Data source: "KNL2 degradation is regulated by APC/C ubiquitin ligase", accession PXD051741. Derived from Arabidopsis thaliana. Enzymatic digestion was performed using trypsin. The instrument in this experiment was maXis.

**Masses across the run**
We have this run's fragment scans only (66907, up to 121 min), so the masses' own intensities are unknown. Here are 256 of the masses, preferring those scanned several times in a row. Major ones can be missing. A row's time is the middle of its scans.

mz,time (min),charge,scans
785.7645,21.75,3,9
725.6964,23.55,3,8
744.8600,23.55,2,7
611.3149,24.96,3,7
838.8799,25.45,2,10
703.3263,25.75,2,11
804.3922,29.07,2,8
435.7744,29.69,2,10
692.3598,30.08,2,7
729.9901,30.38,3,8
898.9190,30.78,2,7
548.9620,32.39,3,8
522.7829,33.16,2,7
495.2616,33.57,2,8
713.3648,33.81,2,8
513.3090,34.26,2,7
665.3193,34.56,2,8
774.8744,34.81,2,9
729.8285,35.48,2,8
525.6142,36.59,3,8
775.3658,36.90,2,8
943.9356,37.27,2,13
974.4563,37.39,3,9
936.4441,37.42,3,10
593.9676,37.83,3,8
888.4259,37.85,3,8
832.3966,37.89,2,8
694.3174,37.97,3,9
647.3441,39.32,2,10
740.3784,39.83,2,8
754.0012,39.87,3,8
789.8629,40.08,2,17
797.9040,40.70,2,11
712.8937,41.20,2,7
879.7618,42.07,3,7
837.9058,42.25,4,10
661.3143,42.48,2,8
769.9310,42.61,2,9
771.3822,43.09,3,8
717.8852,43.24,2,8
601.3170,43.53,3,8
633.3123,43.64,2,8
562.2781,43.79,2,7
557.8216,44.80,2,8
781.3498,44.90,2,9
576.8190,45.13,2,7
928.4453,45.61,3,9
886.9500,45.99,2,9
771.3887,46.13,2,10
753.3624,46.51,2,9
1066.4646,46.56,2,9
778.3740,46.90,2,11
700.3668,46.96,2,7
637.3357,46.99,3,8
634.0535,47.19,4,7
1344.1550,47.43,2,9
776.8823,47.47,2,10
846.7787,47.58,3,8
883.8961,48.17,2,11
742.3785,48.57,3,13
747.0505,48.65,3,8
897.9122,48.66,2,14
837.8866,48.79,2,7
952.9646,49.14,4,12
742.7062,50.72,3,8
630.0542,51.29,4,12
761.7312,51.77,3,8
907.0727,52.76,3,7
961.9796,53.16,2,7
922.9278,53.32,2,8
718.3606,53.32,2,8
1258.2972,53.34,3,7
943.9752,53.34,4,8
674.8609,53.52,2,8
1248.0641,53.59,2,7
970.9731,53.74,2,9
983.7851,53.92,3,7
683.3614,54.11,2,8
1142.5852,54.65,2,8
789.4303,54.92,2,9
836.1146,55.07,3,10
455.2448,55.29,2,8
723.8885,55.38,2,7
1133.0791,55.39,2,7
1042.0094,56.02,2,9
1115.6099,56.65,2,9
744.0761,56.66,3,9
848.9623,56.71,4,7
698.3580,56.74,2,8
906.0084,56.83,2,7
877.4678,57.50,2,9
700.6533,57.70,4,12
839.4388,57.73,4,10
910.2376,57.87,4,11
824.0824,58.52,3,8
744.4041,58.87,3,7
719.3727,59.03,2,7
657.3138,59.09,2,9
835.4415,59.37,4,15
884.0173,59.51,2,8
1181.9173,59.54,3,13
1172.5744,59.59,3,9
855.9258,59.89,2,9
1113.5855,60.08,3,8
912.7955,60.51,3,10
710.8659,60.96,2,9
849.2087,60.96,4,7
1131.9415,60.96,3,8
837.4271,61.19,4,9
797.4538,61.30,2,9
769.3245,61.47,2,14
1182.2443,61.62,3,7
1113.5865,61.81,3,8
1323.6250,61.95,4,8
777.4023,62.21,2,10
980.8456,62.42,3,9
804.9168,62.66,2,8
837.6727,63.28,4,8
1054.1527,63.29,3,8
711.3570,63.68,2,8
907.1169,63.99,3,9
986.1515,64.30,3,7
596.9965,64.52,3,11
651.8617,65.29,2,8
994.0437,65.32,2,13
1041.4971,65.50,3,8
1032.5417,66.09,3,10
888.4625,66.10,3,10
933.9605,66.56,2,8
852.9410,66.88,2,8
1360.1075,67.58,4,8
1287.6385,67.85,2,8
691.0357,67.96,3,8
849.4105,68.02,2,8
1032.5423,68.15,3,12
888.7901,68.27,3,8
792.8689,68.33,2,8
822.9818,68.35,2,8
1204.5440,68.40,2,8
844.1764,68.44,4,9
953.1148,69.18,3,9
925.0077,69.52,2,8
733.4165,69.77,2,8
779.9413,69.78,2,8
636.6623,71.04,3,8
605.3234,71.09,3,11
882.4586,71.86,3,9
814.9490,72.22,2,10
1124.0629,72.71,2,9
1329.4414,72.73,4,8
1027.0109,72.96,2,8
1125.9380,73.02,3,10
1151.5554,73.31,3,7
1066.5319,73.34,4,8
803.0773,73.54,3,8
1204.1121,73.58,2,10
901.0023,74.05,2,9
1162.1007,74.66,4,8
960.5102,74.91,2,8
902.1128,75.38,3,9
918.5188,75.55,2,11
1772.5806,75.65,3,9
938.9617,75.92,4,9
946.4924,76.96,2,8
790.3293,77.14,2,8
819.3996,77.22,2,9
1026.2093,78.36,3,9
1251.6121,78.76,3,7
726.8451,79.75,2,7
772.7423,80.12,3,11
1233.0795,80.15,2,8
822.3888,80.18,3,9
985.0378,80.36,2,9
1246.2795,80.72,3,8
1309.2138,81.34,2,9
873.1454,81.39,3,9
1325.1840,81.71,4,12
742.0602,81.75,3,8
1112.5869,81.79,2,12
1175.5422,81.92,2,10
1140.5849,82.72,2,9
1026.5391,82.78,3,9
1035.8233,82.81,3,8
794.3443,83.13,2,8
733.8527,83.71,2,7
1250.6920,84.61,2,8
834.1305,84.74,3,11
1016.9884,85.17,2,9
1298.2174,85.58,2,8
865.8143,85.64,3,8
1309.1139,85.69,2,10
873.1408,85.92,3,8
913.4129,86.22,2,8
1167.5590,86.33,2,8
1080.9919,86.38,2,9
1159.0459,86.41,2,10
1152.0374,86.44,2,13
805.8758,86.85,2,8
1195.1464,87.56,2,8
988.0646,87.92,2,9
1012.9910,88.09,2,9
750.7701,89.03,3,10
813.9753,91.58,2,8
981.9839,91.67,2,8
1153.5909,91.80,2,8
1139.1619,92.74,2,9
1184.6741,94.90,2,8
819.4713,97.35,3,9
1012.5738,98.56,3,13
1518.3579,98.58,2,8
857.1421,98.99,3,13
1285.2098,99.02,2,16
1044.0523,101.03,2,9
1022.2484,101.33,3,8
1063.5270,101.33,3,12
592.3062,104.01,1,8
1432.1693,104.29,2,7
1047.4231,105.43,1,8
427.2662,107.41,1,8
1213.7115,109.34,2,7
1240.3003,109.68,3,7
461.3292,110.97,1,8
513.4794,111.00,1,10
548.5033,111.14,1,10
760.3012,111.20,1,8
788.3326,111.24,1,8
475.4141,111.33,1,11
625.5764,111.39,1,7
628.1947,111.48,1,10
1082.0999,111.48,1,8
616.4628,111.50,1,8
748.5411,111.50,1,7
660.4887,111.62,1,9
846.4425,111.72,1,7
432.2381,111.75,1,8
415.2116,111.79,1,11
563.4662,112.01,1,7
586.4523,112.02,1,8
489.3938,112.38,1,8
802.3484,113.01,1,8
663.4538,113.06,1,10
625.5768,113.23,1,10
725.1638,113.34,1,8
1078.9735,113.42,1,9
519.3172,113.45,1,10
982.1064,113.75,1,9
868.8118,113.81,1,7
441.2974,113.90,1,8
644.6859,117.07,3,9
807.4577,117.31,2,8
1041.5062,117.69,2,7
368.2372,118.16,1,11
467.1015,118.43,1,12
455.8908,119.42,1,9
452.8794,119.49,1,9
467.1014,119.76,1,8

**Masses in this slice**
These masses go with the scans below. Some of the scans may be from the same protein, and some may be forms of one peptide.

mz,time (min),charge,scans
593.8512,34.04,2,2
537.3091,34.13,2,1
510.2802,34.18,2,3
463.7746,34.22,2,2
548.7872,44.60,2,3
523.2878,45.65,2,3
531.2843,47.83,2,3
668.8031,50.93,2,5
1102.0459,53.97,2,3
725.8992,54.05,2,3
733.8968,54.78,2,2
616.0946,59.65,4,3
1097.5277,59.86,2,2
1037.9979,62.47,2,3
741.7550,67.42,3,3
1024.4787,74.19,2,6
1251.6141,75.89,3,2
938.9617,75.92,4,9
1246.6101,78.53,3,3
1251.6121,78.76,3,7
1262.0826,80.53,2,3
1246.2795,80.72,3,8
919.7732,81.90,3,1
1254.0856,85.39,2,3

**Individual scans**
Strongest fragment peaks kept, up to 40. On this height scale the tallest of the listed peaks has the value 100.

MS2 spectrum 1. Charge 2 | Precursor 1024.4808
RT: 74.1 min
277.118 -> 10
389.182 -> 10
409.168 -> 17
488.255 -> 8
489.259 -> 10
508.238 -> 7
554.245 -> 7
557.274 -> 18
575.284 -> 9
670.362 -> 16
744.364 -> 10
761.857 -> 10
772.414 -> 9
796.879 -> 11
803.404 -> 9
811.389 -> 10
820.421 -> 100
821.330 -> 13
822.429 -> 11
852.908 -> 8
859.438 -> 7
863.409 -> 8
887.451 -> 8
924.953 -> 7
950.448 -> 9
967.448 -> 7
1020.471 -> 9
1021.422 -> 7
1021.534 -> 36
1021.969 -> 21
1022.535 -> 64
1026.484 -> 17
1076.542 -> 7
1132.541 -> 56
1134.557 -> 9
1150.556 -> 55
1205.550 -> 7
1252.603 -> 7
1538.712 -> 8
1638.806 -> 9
ID: FVEGDTITGGDLYATVFEN (prob. 0.60)
Source protein: V-type proton ATPase catalytic subunit A (VHA-A, O23654), if the peptide is right
Annotation: 409.168 is y3 +FEN | 508.238 is y4 +V | 863.409 is b8 | 1205.550 is b12 | 744.364 is b7-18

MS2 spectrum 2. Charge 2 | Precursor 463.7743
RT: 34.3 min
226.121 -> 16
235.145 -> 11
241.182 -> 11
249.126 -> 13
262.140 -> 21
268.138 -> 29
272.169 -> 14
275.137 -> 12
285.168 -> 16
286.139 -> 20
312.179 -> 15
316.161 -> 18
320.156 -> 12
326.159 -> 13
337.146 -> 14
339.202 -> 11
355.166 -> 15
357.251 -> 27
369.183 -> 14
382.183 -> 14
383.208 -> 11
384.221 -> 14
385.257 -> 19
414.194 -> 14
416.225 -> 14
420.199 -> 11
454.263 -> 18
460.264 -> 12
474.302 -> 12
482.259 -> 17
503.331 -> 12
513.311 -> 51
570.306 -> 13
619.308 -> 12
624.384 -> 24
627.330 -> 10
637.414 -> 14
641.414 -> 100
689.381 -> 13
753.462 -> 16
ID: no confident match

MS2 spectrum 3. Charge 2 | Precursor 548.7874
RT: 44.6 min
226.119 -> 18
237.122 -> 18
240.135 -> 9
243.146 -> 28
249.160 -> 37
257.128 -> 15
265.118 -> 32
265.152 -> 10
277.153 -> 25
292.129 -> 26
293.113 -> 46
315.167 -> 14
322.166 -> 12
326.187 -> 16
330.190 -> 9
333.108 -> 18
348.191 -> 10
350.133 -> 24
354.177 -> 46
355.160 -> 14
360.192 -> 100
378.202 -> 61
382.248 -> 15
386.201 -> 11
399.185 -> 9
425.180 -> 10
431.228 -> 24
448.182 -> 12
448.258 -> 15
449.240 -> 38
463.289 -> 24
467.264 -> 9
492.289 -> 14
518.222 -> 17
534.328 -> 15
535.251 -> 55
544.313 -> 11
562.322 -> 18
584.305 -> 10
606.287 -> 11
ID: ITYIAPAGQY (prob. 0.75)
Source protein: V-type proton ATPase catalytic subunit A (VHA-A, O23654), if the peptide is right
Annotation: 535.251 is y5 | 606.287 is y6 +A | 378.202 is b3 +ITY | 562.322 is b5 +IA | 292.129 is y2-18 | 293.113 is y2-17 | 350.133 is y3-17 | 518.222 is y5-17 | 360.192 is b3-18 | 544.313 is b5-18 | 534.328 is a5 | 226.119 is internal-PAG | 240.135 is internal-APA | 348.191 is internal-YIA | 354.177 is internal-PAGQ | 449.240 is internal-TYIA

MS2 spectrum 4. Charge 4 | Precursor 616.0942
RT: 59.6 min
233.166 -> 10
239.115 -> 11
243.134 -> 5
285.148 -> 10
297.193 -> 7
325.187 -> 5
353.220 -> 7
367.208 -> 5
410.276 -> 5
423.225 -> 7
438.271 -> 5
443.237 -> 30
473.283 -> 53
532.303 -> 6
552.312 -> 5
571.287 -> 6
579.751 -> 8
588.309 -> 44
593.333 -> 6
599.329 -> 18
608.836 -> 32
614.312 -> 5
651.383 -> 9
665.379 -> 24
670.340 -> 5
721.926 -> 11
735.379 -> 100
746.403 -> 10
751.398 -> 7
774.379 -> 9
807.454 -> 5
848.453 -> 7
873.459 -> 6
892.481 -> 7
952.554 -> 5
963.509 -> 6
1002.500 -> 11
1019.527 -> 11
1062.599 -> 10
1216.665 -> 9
ID: THKPLSVELGPGILGNIFDGIQR (prob. 0.99)
Source protein: V-type proton ATPase catalytic subunit A (VHA-A, O23654)
Annotation: 473.283 is y4 | 588.309 is y5 +D | 735.379 is y6 +F | 848.453 is y7 +I | 1019.527 is y9 +GN | 239.115 is b2 +TH | 367.208 is b3 +K | 892.481 is b8 | 1062.599 is b10 +LG | 1216.665 is b12 +PG | 608.836 is b12(2+) | 665.379 is b13(2+) +I | 721.926 is b14(2+) +L | 807.454 is b16(2+) +GN | 571.287 is y5-17 | 1002.500 is y9-17 | 243.134 is internal-EL | 325.187 is internal-LGPG | 438.271 is internal-PGILG | 552.312 is internal-PGILGN

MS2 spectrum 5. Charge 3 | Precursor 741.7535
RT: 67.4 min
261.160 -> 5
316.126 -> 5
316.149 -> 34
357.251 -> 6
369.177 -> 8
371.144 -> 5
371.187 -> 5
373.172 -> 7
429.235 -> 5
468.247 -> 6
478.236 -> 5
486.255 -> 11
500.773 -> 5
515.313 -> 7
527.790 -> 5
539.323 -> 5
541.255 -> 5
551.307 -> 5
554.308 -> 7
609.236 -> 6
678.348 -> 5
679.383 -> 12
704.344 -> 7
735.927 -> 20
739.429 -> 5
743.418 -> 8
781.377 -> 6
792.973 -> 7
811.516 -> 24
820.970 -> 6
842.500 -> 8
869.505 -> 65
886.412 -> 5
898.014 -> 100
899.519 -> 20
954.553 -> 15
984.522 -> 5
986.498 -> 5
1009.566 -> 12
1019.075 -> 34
ID: SVELGPGILGNIFDGIQRPLK (prob. 0.90)
Source protein: V-type proton ATPase catalytic subunit A (VHA-A, O23654)
Annotation: 357.251 is y3 +PLK | 811.516 is y7 | 679.383 is y12(2+) | 735.927 is y13(2+) +L | 820.970 is y15(2+) +GI | 869.505 is y16(2+) +P | 898.014 is y17(2+) +G | 954.553 is y18(2+) +L | 1019.075 is y19(2+) +E | 316.149 is b3 +SVE | 429.235 is b4 +L | 486.255 is b5 +G | 468.247 is b5-18 | 261.160 is internal-IF

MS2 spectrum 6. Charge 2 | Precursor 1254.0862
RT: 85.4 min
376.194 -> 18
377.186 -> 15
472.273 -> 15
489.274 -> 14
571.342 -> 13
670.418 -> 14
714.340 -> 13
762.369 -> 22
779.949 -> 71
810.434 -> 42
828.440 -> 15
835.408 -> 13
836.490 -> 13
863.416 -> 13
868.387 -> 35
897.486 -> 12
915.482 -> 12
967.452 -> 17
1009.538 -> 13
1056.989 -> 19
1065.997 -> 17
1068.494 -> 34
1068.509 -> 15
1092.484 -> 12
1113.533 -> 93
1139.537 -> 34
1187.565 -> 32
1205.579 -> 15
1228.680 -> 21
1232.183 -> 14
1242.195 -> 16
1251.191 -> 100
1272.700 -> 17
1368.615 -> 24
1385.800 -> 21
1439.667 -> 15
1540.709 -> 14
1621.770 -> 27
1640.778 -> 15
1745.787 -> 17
ID: FVEGDTITGGDLYATVFENTLMN (prob. 0.90)
Source protein: V-type proton ATPase catalytic subunit A (VHA-A, O23654)
Annotation: 377.186 is y3 +LMN | 868.387 is y7 | 967.452 is y8 +V | 1068.509 is y9 +T | 1139.537 is y10 +A | 1745.787 is y16 | 376.194 is b3 +FVE | 762.369 is b7 | 863.416 is b8 +T | 1092.484 is b11 +GGD | 1205.579 is b12 +L | 1368.615 is b13 +Y | 1439.667 is b14 +A | 1540.709 is b15 +T | 1187.565 is b12-18 | 1621.770 is b16-18

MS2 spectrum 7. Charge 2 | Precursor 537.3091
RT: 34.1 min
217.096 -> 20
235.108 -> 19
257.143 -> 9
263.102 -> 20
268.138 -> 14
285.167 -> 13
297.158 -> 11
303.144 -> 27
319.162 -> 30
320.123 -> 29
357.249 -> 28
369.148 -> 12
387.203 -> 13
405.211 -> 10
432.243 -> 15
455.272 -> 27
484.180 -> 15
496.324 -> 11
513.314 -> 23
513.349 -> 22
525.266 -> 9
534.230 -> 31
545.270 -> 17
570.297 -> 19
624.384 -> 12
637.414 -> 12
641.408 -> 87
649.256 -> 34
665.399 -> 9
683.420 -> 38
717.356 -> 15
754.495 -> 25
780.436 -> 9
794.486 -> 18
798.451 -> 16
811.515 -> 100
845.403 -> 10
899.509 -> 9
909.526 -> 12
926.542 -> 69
ID: FDGIQRPLK (prob. 0.99)
Source protein: V-type proton ATPase catalytic subunit A (VHA-A, O23654)
Annotation: 357.249 is y3 +PLK | 513.349 is y4 +R | 641.408 is y5 +Q | 754.495 is y6 +I | 811.515 is y7 +G | 926.542 is y8 +D | 263.102 is b2 +FD | 320.123 is b3 +G | 496.324 is y4-17 | 624.384 is y5-17 | 794.486 is y7-17 | 235.108 is a2 | 285.167 is internal-QR | 455.272 is internal-GIQR

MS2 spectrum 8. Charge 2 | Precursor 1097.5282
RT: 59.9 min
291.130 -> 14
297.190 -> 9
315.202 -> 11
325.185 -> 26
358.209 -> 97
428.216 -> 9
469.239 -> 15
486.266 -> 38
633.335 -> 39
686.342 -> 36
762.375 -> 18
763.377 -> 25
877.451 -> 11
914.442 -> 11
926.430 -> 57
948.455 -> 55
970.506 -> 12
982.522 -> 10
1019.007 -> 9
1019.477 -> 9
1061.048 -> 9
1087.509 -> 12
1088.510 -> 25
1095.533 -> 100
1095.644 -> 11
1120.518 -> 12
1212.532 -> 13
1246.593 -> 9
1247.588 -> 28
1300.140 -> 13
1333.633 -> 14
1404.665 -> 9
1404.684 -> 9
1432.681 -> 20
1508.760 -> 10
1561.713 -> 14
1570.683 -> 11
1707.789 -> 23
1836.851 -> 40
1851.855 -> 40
ID: GVSVPALDKDC[+47.9847]LWEFQPNK (prob. 0.90)
Source protein: V-type proton ATPase catalytic subunit A (VHA-A, O23654)
Annotation: 358.209 is y3 +PNK | 486.266 is y4 +Q | 633.335 is y5 +F | 762.375 is y6 +E | 948.455 is y7 +W | 1212.532 is y9 +C[+47.9847]L | 1570.683 is y12 +DKD | 1851.855 is y15 +PAL | 926.430 is y15(2+) | 1019.477 is y17(2+) +SV | 982.522 is b10 | 1246.593 is b12 +C[+47.9847]L | 1432.681 is b13 +W | 1561.713 is b14 +E | 1836.851 is b16 +FQ | 469.239 is y4-17 | 325.185 is b4-18 | 1404.684 is a13 | 1088.510 is precursor-18(2+)

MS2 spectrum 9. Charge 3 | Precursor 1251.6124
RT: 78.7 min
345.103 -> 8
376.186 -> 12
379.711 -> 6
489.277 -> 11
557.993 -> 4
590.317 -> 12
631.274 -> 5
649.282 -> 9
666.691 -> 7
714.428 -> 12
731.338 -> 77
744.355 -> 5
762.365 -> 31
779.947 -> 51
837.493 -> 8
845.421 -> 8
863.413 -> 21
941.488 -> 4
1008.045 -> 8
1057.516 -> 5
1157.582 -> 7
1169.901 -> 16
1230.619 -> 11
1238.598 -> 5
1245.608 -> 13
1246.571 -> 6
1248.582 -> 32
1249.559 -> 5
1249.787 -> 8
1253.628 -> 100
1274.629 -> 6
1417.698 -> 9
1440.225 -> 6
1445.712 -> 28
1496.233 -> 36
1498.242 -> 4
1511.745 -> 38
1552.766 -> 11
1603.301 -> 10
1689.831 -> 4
Compared with scan 6, the neutral mass is about 1245.66 Da heavier. Recurring here: that scan's b3, b7 and b8.
ID: FVEGDTITGGDLYATVFENTLMNHLVALPPDAM[+15.9949]GK (prob. 0.90)
Source protein: V-type proton ATPase catalytic subunit A (VHA-A, O23654)
Annotation: 731.338 is y7 | 1057.516 is y19(2+) | 1157.582 is y21(2+) +TV | 1274.629 is y23(2+) +YA | 1445.712 is y27(2+) | 1496.233 is y28(2+) +T | 1552.766 is y29(2+) +I | 1603.301 is y30(2+) +T | 376.186 is b3 +FVE | 649.282 is b6 +GDT | 762.365 is b7 +I | 863.413 is b8 +T | 1511.745 is b28(2+) | 631.274 is b6-18 | 744.355 is b7-18 | 1245.608 is precursor-18(3+)

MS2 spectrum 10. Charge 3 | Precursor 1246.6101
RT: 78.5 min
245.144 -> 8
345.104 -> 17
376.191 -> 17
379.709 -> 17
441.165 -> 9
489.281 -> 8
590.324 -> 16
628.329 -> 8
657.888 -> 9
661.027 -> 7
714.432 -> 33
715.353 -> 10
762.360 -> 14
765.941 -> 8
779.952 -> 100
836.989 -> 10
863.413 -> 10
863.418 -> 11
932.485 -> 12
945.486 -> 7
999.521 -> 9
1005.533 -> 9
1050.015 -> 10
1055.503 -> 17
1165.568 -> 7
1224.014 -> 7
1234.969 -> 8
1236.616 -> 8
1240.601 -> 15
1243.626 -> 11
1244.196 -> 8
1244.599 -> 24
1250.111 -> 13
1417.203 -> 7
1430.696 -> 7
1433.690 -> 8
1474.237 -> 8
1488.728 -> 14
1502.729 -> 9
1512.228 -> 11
ID: FVEGDTITGGDLYATVFEN[+0.9840]TLMNHLVALPPDAMGK (prob. 0.15); or FVEGDTITGGDLYATVFENTLMN[+0.9840]HLVALPPDAMGK (prob. 0.15)
Source protein: V-type proton ATPase catalytic subunit A (VHA-A, O23654), if the peptide is right
Annotation under the best match: 715.353 is y7 | 1050.015 is y19(2+) | 1488.728 is y28(2+) | 376.191 is b3 +FVE | 762.360 is b7 | 863.413 is b8 +T | 1512.228 is b28(2+) | 1240.601 is precursor-18(3+)

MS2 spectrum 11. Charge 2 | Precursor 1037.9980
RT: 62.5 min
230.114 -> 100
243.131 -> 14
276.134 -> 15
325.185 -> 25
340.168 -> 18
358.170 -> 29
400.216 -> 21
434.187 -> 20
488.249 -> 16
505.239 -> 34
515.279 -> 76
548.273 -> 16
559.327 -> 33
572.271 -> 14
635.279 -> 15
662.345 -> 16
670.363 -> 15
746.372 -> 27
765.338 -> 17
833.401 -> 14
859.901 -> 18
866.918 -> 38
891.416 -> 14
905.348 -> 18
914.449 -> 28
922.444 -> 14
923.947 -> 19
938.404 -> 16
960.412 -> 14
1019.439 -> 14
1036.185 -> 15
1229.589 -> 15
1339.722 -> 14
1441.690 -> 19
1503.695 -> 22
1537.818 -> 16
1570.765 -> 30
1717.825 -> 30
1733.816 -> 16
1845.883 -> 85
ID: GVSVPALDKDC[+57.0215]LWEFQPN (prob. 0.80)
Source protein: V-type proton ATPase catalytic subunit A (VHA-A, O23654), if the peptide is right
Annotation: 230.114 is y2 +PN | 358.170 is y3 +Q | 505.239 is y4 +F | 866.918 is y14(2+) | 1441.690 is b13 | 1570.765 is b14 +E | 1717.825 is b15 +F | 1845.883 is b16 +Q | 325.185 is b4-18 | 914.449 is b16-18(2+) | 276.134 is internal-FQ

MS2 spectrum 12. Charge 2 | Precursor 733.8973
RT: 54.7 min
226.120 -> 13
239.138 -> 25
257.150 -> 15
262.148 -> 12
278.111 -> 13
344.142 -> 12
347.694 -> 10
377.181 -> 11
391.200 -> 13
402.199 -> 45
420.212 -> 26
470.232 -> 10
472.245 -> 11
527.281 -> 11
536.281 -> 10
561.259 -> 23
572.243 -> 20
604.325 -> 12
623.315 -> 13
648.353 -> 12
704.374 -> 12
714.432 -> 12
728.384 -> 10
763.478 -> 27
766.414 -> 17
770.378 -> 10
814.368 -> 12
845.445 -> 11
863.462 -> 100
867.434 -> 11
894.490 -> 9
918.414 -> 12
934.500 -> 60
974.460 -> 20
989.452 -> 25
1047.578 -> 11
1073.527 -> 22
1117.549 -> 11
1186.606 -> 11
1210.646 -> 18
ID: [+42.0106]-ITYIAPAGQYSLK (prob. 0.35)
Source protein: V-type proton ATPase catalytic subunit A (VHA-A, O23654), if the peptide is right
Annotation: 766.414 is y7 | 863.462 is y8 +P | 934.500 is y9 +A | 1047.578 is y10 +I | 1210.646 is y11 +Y | 257.150 is b2 +[+42.0106]-IT | 420.212 is b3 +Y | 604.325 is b5 +IA | 845.445 is y8-18 | 239.138 is b2-18 | 402.199 is b3-18 | 226.120 is internal-PAG

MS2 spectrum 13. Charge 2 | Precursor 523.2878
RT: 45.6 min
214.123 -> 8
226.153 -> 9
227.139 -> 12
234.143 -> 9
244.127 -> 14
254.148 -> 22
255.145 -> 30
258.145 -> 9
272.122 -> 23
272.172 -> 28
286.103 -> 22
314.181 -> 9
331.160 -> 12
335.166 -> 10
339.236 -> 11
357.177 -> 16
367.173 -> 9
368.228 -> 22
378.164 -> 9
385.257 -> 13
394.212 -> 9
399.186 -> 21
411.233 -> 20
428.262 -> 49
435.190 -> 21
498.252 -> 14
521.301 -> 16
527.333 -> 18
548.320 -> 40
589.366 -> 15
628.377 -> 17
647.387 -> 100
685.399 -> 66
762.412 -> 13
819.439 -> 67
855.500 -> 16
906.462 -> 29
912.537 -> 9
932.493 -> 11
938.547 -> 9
ID: [+26.0157]-ISGDVYIPR (prob. 0.90)
Source protein: V-type proton ATPase catalytic subunit A (VHA-A, O23654)
Annotation: 272.172 is y2 +PR | 385.257 is y3 +I | 548.320 is y4 +Y | 647.387 is y5 +V | 762.412 is y6 +D | 819.439 is y7 +G | 906.462 is y8 +S | 227.139 is b2 +[+26.0157]-IS | 399.186 is b4 +GD | 498.252 is b5 +V | 255.145 is y2-17 | 368.228 is y3-17 | 272.122 is internal-GDV | 378.164 is internal-DVY | 435.190 is internal-GDVY

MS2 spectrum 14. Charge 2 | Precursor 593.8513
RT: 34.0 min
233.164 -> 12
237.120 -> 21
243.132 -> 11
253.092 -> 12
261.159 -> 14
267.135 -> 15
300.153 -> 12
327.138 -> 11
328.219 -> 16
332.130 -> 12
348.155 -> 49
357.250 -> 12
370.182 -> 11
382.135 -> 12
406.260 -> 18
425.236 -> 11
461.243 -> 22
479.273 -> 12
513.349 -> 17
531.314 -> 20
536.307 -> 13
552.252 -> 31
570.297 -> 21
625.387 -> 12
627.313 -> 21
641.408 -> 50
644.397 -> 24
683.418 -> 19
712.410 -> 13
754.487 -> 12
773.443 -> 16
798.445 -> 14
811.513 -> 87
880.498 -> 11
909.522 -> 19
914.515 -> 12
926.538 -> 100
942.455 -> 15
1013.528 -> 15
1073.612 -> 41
Compared with scan 7, this peptide measures about 113.08 Da heavier. The peaks in common include that scan's y3, y4, y5, y6, y7 and y8.
ID: IFDGIQRPLK (prob. 0.99)
Source protein: V-type proton ATPase catalytic subunit A (VHA-A, O23654)
Annotation: 357.250 is y3 +PLK | 513.349 is y4 +R | 641.408 is y5 +Q | 754.487 is y6 +I | 811.513 is y7 +G | 406.260 is y7(2+) | 926.538 is y8 +D | 1073.612 is y9 +F | 261.159 is b2 +IF | 909.522 is y8-17 | 233.164 is a2

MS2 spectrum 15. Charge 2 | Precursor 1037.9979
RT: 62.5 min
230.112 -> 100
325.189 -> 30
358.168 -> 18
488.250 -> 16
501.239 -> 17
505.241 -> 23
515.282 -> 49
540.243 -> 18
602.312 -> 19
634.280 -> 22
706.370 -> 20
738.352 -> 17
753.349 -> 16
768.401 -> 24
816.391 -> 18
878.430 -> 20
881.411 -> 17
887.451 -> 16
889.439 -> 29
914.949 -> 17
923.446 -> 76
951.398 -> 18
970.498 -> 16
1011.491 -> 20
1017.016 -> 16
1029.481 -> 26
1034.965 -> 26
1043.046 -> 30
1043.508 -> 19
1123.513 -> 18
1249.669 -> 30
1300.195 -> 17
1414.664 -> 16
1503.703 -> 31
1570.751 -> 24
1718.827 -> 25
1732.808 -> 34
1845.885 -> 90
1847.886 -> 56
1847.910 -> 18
ID: GVSVPALDKDC[+57.0215]LWEFQPN (prob. 0.85)
Source protein: V-type proton ATPase catalytic subunit A (VHA-A, O23654)
Annotation: 230.112 is y2 +PN | 358.168 is y3 +Q | 505.241 is y4 +F | 634.280 is y5 +E | 1732.808 is y14 | 1570.751 is b14 | 1845.885 is b16 +FQ | 923.446 is b16(2+) | 325.189 is b4-18 | 1029.481 is precursor-17(2+)

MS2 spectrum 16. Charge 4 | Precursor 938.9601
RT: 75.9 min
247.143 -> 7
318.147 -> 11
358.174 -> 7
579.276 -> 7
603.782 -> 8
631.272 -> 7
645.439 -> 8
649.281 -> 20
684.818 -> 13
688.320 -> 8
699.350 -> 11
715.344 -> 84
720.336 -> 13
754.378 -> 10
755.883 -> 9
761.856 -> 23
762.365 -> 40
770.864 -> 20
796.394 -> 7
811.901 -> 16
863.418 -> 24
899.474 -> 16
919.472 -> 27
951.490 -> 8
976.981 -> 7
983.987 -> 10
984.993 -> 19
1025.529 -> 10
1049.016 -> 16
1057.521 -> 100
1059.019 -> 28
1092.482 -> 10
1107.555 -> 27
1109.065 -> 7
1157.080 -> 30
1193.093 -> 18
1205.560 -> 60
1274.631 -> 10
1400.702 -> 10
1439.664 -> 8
Same neutral mass as scan 9, at another charge, but 3 min earlier. A modification may sit on another residue here, which would move the fragments between the two sites. Shared peaks include scan 9's b6, b7, b8, y19(2+) and y23(2+).
ID: FVEGDTITGGDLYATVFENTLM[+15.9949]NHLVALPPDAMGK (prob. 0.90)
Source protein: V-type proton ATPase catalytic subunit A (VHA-A, O23654)
Annotation: 715.344 is y7 | 358.174 is y7(2+) | 899.474 is y9 +AL | 919.472 is y17(2+) | 983.987 is y18(2+) +E | 1057.521 is y19(2+) +F | 1193.093 is y22(2+) +ATV | 1274.631 is y23(2+) +Y | 1107.555 is y31(3+) | 247.143 is b2 +FV | 649.281 is b6 | 762.365 is b7 +I | 863.418 is b8 +T | 1092.482 is b11 +GGD | 1205.560 is b12 +L | 1439.664 is b14 +YA | 318.147 is y3-17 | 1025.529 is y19-64(2+) | 1049.016 is y19-17(2+) | 631.272 is b6-18

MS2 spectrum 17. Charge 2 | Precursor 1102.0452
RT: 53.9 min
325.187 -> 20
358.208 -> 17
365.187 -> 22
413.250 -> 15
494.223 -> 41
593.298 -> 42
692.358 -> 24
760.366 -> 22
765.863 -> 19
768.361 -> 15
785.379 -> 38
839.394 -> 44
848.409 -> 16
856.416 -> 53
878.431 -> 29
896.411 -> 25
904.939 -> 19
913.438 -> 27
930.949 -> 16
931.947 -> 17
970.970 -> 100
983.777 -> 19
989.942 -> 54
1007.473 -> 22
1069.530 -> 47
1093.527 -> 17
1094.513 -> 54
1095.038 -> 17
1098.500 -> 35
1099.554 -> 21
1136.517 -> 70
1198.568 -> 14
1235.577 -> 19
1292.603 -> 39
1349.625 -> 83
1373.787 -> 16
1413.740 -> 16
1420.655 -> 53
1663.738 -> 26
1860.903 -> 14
Compared with scan 8, the neutral mass is about 9.03 Da heavier. Recurring here: that scan's y3. Moved by the same mass, divided by the ion's charge: scan 8's y15 to 1860.903, y15(2+) to 930.949.
ID: GVSVPALDKDC[+57.0215]LWEFQPNK (prob. 0.60)
Source protein: V-type proton ATPase catalytic subunit A (VHA-A, O23654), if the peptide is right
Annotation: 358.208 is y3 +PNK | 1860.903 is y15 | 930.949 is y15(2+) | 325.187 is b4-18 | 1093.527 is precursor-17(2+)
Looks chimeric with: LLWENEAGGVEEADVVEM[+15.9949]AK, charge 2, m/z 1103.02; its peaks: 365.187 is y3 | 593.298 is y5 | 785.379 is b6 | 856.416 is b7 | 878.431 is y8 | 913.438 is b8 | 1007.473 is y9 | 1069.530 is b10 | 1136.517 is y10 | 1198.568 is b11 | 1235.577 is y11 | 1292.603 is y12 | 1349.625 is y13 | 1420.655 is y14 | 1663.738 is y16

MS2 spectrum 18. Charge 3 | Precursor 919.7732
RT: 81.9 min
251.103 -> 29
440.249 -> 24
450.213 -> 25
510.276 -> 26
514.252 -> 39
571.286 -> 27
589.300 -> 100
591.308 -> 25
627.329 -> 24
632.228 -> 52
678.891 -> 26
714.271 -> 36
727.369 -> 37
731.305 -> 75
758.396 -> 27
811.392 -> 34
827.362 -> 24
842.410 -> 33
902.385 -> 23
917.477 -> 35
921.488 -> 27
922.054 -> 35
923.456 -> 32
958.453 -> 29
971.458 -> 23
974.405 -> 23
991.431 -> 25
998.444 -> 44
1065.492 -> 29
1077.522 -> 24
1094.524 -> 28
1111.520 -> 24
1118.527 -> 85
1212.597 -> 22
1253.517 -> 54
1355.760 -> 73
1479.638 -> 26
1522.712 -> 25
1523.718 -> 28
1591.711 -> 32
ID: FVEGDTITGGDLYATVFENTLMNHL (prob. 0.60)
Source protein: V-type proton ATPase catalytic subunit A (VHA-A, O23654), if the peptide is right
Annotation: 514.252 is y4 | 627.329 is y5 +L | 842.410 is y7 +NT | 971.458 is y8 +E | 1118.527 is y9 +F | 1522.712 is b15-18 | 1523.718 is b15-18+i

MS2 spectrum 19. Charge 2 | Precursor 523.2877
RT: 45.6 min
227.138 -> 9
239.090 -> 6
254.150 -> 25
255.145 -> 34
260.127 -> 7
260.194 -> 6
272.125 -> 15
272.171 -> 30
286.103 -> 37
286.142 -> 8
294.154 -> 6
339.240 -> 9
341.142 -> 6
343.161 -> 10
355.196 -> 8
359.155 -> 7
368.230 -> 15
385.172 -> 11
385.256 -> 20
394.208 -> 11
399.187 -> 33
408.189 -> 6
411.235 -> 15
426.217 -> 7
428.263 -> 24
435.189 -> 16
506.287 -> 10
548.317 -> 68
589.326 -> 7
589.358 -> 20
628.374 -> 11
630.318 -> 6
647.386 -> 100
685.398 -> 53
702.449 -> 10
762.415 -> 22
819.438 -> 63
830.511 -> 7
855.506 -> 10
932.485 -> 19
The same precursor as scan 13 and at about the same time. Recurring here: scan 13's b2, b4, y2, y3, y4, y5, y6 and y7.
ID: [+26.0157]-ISGDVYIPR (prob. 0.70)
Source protein: V-type proton ATPase catalytic subunit A (VHA-A, O23654), if the peptide is right
Annotation: 272.171 is y2 +PR | 385.256 is y3 +I | 548.317 is y4 +Y | 647.386 is y5 +V | 762.415 is y6 +D | 819.438 is y7 +G | 227.138 is b2 +[+26.0157]-IS | 399.187 is b4 +GD | 255.145 is y2-17 | 368.230 is y3-17 | 272.125 is internal-GDV | 359.155 is internal-SGDV | 435.189 is internal-GDVY

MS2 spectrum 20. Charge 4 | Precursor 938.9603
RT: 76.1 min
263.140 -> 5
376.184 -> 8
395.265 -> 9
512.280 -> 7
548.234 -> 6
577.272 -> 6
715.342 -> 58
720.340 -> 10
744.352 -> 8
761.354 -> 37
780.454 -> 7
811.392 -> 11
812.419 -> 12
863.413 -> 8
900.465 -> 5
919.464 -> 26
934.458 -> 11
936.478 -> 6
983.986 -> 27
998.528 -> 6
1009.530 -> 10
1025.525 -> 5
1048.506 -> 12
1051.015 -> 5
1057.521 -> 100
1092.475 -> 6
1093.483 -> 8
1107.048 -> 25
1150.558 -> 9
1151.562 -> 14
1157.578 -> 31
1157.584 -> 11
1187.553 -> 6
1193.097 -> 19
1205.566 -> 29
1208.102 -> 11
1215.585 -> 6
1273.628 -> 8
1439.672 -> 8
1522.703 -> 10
Same precursor as scan 16 and at about the same time. Shared peaks include scan 16's b11, b12, b14, y7, y17(2+), y18(2+), y19(2+) and y22(2+).
ID: FVEGDTITGGDLYATVFENTLM[+15.9949]NHLVALPPDAMGK (prob. 0.90)
Source protein: V-type proton ATPase catalytic subunit A (VHA-A, O23654)
Annotation: 715.342 is y7 | 998.528 is y10 +VAL | 919.464 is y17(2+) | 983.986 is y18(2+) +E | 1057.521 is y19(2+) +F | 1107.048 is y20(2+) +V | 1157.584 is y21(2+) +T | 1193.097 is y22(2+) +A | 376.184 is b3 +FVE | 548.234 is b5 +GD | 863.413 is b8 +TIT | 1092.475 is b11 +GGD | 1205.566 is b12 +L | 1439.672 is b14 +YA | 811.392 is y8-17 | 1025.525 is y19-64(2+) | 1048.506 is y19-18(2+) | 744.352 is b7-18 | 1187.553 is b12-18 | 1522.703 is b15-18 | 934.458 is precursor-18(4+) | 1093.483 is b11+i

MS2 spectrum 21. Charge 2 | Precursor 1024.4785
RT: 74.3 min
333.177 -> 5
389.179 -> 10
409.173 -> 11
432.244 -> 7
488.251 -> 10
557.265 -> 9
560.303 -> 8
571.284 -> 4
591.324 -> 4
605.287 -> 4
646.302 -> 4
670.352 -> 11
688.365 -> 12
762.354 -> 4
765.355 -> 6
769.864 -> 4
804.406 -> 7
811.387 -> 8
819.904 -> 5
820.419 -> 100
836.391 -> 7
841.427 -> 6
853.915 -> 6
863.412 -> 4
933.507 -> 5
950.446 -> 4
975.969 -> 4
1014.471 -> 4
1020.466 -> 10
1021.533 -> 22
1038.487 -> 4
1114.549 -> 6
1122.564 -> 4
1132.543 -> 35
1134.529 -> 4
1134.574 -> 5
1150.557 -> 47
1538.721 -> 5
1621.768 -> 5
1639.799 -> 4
Compared with scan 6, the neutral mass is about 459.22 Da lighter. Recurring here: scan 6's b7 and b8. Moved by the same mass: that scan's y7 to 409.173 (y3 here).
ID: FVEGDTITGGDLYATVFEN (prob. 0.60)
Source protein: V-type proton ATPase catalytic subunit A (VHA-A, O23654), if the peptide is right
Annotation: 409.173 is y3 +FEN | 762.354 is b7 | 863.412 is b8 +T | 1639.799 is b16 | 1621.768 is b16-18

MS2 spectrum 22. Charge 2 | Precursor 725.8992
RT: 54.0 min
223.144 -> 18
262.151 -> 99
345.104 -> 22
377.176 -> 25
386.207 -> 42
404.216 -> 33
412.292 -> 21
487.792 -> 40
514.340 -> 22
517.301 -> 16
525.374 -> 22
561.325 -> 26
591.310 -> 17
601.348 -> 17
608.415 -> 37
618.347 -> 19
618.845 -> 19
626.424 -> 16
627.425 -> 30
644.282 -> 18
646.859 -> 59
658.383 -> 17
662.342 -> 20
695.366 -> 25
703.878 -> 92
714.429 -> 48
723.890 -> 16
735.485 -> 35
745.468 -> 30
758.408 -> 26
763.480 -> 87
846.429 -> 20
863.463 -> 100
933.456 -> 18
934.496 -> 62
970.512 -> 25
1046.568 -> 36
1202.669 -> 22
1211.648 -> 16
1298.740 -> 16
ID: [+26.0157]-ITYIAPAGQYSLK (prob. 0.35)
Source protein: V-type proton ATPase catalytic subunit A (VHA-A, O23654), if the peptide is right
Annotation: 695.366 is y6 | 863.463 is y8 +PA | 934.496 is y9 +A | 404.216 is b3 +[+26.0157]-ITY | 517.301 is b4 +I | 846.429 is y8-17 | 223.144 is b2-18 | 386.207 is b3-18

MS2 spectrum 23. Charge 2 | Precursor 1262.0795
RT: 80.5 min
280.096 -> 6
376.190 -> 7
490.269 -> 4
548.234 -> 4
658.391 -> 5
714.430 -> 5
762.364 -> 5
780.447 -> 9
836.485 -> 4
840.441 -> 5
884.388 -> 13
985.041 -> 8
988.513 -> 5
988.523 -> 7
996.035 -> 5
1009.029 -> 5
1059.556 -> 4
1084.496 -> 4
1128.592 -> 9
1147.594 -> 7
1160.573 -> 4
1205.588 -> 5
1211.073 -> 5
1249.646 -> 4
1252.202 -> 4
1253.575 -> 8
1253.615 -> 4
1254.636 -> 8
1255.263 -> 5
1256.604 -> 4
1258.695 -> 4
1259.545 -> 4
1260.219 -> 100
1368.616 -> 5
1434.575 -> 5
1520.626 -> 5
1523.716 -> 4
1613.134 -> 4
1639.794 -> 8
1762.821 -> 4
Relative to scan 6, this peptide measures about 15.99 Da heavier. Recurring here: scan 6's b3, b7, b12 and b13. Shifted by that mass: scan 6's y7 to 884.388, y9 to 1084.496.
ID: FVEGDTITGGDLYATVFENTLM[+15.9949]N (prob. 0.90)
Source protein: V-type proton ATPase catalytic subunit A (VHA-A, O23654)
Annotation: 280.096 is y2 +M[+15.9949]N | 884.388 is y7 | 1084.496 is y9 +TV | 376.190 is b3 +FVE | 548.234 is b5 +GD | 762.364 is b7 +TI | 1205.588 is b12 | 1368.616 is b13 +Y | 1639.794 is b16 +ATV | 1253.575 is precursor-17(2+)

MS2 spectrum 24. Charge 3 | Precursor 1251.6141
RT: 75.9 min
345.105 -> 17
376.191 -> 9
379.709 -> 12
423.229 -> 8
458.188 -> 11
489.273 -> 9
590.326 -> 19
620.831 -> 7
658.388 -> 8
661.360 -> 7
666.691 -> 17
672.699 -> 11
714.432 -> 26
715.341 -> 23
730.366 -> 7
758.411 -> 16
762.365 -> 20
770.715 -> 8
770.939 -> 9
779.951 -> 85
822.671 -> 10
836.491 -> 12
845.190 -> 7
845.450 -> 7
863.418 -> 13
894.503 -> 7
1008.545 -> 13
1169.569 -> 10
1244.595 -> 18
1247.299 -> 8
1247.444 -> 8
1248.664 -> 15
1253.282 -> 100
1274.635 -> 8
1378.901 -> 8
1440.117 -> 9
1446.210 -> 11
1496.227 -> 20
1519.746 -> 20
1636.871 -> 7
The same precursor as scan 9, but 3 min earlier. A modification may sit on another residue here, which would move the fragments between the two sites. Recurring here: scan 9's b3, b7, b8, y23(2+) and y28(2+).
ID: FVEGDTITGGDLYATVFENTLM[+15.9949]NHLVALPPDAMGK (prob. 0.60)
Source protein: V-type proton ATPase catalytic subunit A (VHA-A, O23654), if the peptide is right
Annotation: 715.341 is y7 | 1248.664 is y12 | 1274.635 is y23(2+) | 1496.227 is y28(2+) | 1169.569 is y33(3+) | 376.191 is b3 +FVE | 762.365 is b7 | 863.418 is b8 +T | 1519.746 is b28(2+)

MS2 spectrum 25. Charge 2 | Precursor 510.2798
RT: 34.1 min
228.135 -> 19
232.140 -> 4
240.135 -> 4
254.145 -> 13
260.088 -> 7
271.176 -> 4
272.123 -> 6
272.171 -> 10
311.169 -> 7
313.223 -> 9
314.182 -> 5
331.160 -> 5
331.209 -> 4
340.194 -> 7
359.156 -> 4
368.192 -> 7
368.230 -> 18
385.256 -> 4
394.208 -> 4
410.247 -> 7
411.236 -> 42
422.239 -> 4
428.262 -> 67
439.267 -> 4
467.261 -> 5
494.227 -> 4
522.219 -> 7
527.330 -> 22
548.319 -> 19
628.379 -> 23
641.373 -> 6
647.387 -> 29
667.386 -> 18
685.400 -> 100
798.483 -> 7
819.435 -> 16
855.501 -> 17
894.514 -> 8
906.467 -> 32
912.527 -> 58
Compared with scan 13, this peptide measures about 26.02 Da lighter. Shared peaks include scan 13's y2, y3, y4, y5, y7 and y8.
ID: ISGDVYIPR (prob. 0.99)
Source protein: V-type proton ATPase catalytic subunit A (VHA-A, O23654)
Annotation: 272.171 is y2 +PR | 385.256 is y3 +I | 548.319 is y4 +Y | 647.387 is y5 +V | 819.435 is y7 +GD | 906.467 is y8 +S | 368.230 is y3-17 | 240.135 is b3-18 | 260.088 is internal-SGD | 272.123 is internal-GDV | 359.156 is internal-SGDV

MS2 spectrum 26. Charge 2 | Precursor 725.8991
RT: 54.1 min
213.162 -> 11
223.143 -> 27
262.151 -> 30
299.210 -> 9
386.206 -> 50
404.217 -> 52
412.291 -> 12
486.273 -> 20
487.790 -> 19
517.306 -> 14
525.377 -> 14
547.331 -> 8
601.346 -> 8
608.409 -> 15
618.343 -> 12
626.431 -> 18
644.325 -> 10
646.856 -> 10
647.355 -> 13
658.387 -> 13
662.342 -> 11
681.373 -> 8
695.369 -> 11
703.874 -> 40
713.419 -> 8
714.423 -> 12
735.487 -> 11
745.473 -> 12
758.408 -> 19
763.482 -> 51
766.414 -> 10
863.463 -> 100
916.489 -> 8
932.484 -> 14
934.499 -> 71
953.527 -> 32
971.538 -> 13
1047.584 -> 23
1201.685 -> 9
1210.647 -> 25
ID: [+26.0157]-ITYIAPAGQYSLK (prob. 0.90)
Source protein: V-type proton ATPase catalytic subunit A (VHA-A, O23654)
Annotation: 695.369 is y6 | 766.414 is y7 +A | 863.463 is y8 +P | 934.499 is y9 +A | 1047.584 is y10 +I | 1210.647 is y11 +Y | 404.217 is b3 +[+26.0157]-ITY | 517.306 is b4 +I | 916.489 is y9-18 | 223.143 is b2-18 | 386.206 is b3-18 | 213.162 is a2

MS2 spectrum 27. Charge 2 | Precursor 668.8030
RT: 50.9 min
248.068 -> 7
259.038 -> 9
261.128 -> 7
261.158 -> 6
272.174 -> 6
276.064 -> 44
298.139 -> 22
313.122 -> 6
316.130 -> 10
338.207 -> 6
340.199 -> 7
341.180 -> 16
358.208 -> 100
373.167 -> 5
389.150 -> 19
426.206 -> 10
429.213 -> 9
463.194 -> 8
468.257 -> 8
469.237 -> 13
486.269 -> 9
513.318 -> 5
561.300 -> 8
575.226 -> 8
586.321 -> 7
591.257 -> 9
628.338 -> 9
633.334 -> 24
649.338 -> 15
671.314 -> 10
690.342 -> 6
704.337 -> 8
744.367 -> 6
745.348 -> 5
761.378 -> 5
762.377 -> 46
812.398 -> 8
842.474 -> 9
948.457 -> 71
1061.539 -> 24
Against scan 8, this peptide measures about 857.45 Da lighter. Shared peaks include that scan's y3, y4, y5, y6 and y7. Moved by the same mass: that scan's b12 to 389.150 (b3 here), b13 to 575.226 (b4 here).
ID: DC[+57.0215]LWEFQPNK (prob. 0.99)
Source protein: V-type proton ATPase catalytic subunit A (VHA-A, O23654)
Annotation: 261.158 is y2 +NK | 358.208 is y3 +P | 486.269 is y4 +Q | 633.334 is y5 +F | 762.377 is y6 +E | 948.457 is y7 +W | 1061.539 is y8 +L | 276.064 is b2 +DC[+57.0215] | 389.150 is b3 +L | 575.226 is b4 +W | 340.199 is y3-18 | 341.180 is y3-17 | 468.257 is y4-18 | 469.237 is y4-17 | 744.367 is y6-18 | 745.348 is y6-17 | 248.068 is a2 | 316.130 is internal-WE | 429.213 is internal-LWE | 463.194 is internal-WEF | 591.257 is internal-WEFQ

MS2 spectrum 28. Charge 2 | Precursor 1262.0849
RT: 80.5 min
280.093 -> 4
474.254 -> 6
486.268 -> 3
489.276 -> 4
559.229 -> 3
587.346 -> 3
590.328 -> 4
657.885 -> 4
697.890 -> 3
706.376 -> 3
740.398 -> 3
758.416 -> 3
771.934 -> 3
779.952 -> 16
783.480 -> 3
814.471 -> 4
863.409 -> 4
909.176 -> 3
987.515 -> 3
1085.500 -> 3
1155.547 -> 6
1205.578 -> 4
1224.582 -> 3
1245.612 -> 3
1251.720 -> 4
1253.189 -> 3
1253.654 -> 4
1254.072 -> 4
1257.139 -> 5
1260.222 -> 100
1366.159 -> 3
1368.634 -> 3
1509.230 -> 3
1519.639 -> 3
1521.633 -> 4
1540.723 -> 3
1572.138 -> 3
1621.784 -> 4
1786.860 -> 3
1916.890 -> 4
The same precursor as scan 23 and at about the same time. The peaks in common include scan 23's b12, b13 and y2.
ID: FVEGDTITGGDLYATVFENTLM[+15.9949]N (prob. 0.90)
Source protein: V-type proton ATPase catalytic subunit A (VHA-A, O23654)
Annotation: 280.093 is y2 +M[+15.9949]N | 1155.547 is y10 | 863.409 is b8 | 1205.578 is b12 | 1368.634 is b13 +Y | 1540.723 is b15 +AT | 1786.860 is b17 +VF | 1621.784 is b16-18

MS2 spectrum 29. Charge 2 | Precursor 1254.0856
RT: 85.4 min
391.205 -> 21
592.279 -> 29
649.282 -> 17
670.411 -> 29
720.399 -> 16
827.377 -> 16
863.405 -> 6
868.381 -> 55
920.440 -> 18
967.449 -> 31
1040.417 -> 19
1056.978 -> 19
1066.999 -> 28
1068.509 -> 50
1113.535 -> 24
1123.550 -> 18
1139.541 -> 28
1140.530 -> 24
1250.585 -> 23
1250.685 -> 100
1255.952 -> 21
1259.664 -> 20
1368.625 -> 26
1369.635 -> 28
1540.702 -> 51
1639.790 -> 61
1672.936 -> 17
Same precursor as scan 6 and at about the same time. Shared peaks include that scan's b8, b13, b15, y7, y8, y9 and y10.
ID: FVEGDTITGGDLYATVFENTLMN (prob. 0.90)
Source protein: V-type proton ATPase catalytic subunit A (VHA-A, O23654)
Annotation: 592.279 is y5 | 868.381 is y7 +FE | 967.449 is y8 +V | 1068.509 is y9 +T | 1139.541 is y10 +A | 649.282 is b6 | 863.405 is b8 +IT | 920.440 is b9 +G | 1368.625 is b13 | 1540.702 is b15 +AT | 1639.790 is b16 +V | 1369.635 is b13+i

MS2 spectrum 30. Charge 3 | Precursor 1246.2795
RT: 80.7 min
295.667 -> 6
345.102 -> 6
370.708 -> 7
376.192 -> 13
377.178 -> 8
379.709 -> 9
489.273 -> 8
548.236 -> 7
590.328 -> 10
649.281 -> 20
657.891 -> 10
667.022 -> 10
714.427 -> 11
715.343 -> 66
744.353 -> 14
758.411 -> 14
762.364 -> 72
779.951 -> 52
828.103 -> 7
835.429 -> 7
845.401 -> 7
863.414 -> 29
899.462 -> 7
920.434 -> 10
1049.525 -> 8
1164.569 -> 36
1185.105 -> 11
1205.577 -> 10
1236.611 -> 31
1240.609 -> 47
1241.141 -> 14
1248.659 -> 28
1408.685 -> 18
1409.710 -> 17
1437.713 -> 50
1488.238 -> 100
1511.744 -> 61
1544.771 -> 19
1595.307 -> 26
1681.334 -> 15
Relative to scan 16, the neutral mass is about 15.99 Da lighter. The peaks in common include scan 16's b6, b7, b8, b12, y7 and y9. Shifted by that mass, divided by the ion's charge: scan 16's y19(2+) to 1049.525, y22(2+) to 1185.105.
ID: FVEGDTITGGDLYATVFENTLMNHLVALPPDAMGK (prob. 0.90)
Source protein: V-type proton ATPase catalytic subunit A (VHA-A, O23654)
Annotation: 715.343 is y7 | 899.462 is y9 +AL | 1248.659 is y12 +HLV | 1049.525 is y19(2+) | 1185.105 is y22(2+) +ATV | 1437.713 is y27(2+) | 1488.238 is y28(2+) +T | 1544.771 is y29(2+) +I | 1595.307 is y30(2+) +T | 1681.334 is y32(2+) +GD | 376.192 is b3 +FVE | 548.236 is b5 +GD | 649.281 is b6 +T | 762.364 is b7 +I | 863.414 is b8 +T | 920.434 is b9 +G | 1205.577 is b12 +GDL | 1511.744 is b28(2+) | 744.353 is b7-18 | 845.401 is b8-18 | 1240.609 is precursor-17(3+)

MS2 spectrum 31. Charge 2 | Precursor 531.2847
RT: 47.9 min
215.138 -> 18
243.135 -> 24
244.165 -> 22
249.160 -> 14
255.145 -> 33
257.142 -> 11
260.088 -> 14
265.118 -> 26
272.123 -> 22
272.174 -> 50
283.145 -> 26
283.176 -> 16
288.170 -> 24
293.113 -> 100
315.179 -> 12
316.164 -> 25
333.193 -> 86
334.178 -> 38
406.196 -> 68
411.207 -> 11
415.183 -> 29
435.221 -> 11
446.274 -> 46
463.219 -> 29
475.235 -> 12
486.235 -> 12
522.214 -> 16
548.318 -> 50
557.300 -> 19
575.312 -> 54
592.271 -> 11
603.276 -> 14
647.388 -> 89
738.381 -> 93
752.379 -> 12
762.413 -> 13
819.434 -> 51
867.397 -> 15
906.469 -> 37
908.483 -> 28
Against scan 25, the neutral mass is about 42.01 Da heavier. Shared peaks include scan 25's y2, y4, y5, y7 and y8.
ID: [+42.0106]-ISGDVYIPR (prob. 0.85)
Source protein: V-type proton ATPase catalytic subunit A (VHA-A, O23654)
Annotation: 272.174 is y2 +PR | 548.318 is y4 +YI | 647.388 is y5 +V | 762.413 is y6 +D | 819.434 is y7 +G | 906.469 is y8 +S | 243.135 is b2 +[+42.0106]-IS | 415.183 is b4 +GD | 255.145 is y2-17 | 215.138 is a2 | 260.088 is internal-SGD | 272.123 is internal-GDV

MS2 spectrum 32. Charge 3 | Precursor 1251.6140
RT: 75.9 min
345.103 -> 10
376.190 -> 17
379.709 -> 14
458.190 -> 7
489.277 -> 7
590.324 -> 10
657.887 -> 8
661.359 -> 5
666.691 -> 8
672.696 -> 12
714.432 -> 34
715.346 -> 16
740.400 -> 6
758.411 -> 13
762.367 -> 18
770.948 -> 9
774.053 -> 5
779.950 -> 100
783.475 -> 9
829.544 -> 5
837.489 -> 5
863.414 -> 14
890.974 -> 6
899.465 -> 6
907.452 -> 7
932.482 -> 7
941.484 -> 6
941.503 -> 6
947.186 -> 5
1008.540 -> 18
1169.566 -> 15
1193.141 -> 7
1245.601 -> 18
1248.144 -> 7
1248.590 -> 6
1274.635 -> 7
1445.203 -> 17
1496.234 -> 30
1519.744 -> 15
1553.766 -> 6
The same precursor as scan 9, but 3 min earlier. A modification may sit on another residue here, which would move the fragments between the two sites. Shared peaks include that scan's b3, b7, b8, y23(2+) and y28(2+).
ID: FVEGDTITGGDLYATVFENTLM[+15.9949]NHLVALPPDAMGK (prob. 0.60)
Source protein: V-type proton ATPase catalytic subunit A (VHA-A, O23654), if the peptide is right
Annotation: 715.346 is y7 | 899.465 is y9 +AL | 1274.635 is y23(2+) | 1496.234 is y28(2+) | 1169.566 is y33(3+) | 376.190 is b3 +FVE | 762.367 is b7 | 863.414 is b8 +T | 1519.744 is b28(2+) | 1245.601 is precursor-18(3+)

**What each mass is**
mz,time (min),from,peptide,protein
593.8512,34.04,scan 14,IFDGIQRPLK,VHA-A
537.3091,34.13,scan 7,FDGIQRPLK,VHA-A
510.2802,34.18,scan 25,ISGDVYIPR,VHA-A
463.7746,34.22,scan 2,unlabelled,-
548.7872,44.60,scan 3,ITYIAPAGQY (uncertain),"VHA-A, if the peptide is right"
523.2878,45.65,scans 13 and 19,[+26.0157]-ISGDVYIPR,VHA-A
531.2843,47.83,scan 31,[+42.0106]-ISGDVYIPR,VHA-A
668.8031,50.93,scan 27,DC[+57.0215]LWEFQPNK,VHA-A
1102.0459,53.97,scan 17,GVSVPALDKDC[+57.0215]LWEFQPNK (uncertain),"VHA-A, if the peptide is right"
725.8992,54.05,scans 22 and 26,[+26.0157]-ITYIAPAGQYSLK,VHA-A
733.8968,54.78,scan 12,[+42.0106]-ITYIAPAGQYSLK (only a guess),"VHA-A, if the peptide is right"
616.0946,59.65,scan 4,THKPLSVELGPGILGNIFDGIQR,VHA-A
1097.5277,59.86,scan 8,GVSVPALDKDC[+47.9847]LWEFQPNK,VHA-A
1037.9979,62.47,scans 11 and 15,GVSVPALDKDC[+57.0215]LWEFQPN,VHA-A
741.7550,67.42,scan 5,SVELGPGILGNIFDGIQRPLK,VHA-A
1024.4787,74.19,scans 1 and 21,FVEGDTITGGDLYATVFEN (uncertain),"VHA-A, if the peptide is right"
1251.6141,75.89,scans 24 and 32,FVEGDTITGGDLYATVFENTLM[+15.9949]NHLVALPPDAMGK (uncertain),"VHA-A, if the peptide is right"
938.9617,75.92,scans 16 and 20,FVEGDTITGGDLYATVFENTLM[+15.9949]NHLVALPPDAMGK,VHA-A
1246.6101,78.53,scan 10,FVEGDTITGGDLYATVFEN[+0.9840]TLMNHLVALPPDAMGK (only a guess),"VHA-A, if the peptide is right"
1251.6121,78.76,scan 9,FVEGDTITGGDLYATVFENTLMNHLVALPPDAM[+15.9949]GK,VHA-A
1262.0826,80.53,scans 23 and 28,FVEGDTITGGDLYATVFENTLM[+15.9949]N,VHA-A
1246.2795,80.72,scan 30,FVEGDTITGGDLYATVFENTLMNHLVALPPDAMGK,VHA-A
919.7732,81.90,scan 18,FVEGDTITGGDLYATVFENTLMNHL (uncertain),"VHA-A, if the peptide is right"
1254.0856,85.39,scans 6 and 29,FVEGDTITGGDLYATVFENTLMN,VHA-A

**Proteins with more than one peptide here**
- Scans 4, 5, 6, 7, 8, 9, 13, 14, 15, 16, 20, 23, 25, 26, 27, 28, 29, 30 and 31: 11 peptides of V-type proton ATPase catalytic subunit A (VHA-A, O23654). These scans cover residues 85-110 and 115-190 of its 623 residues. Scans 1, 3, 10, 11, 12, 17, 18, 19, 21, 22, 24 and 32 may belong here too.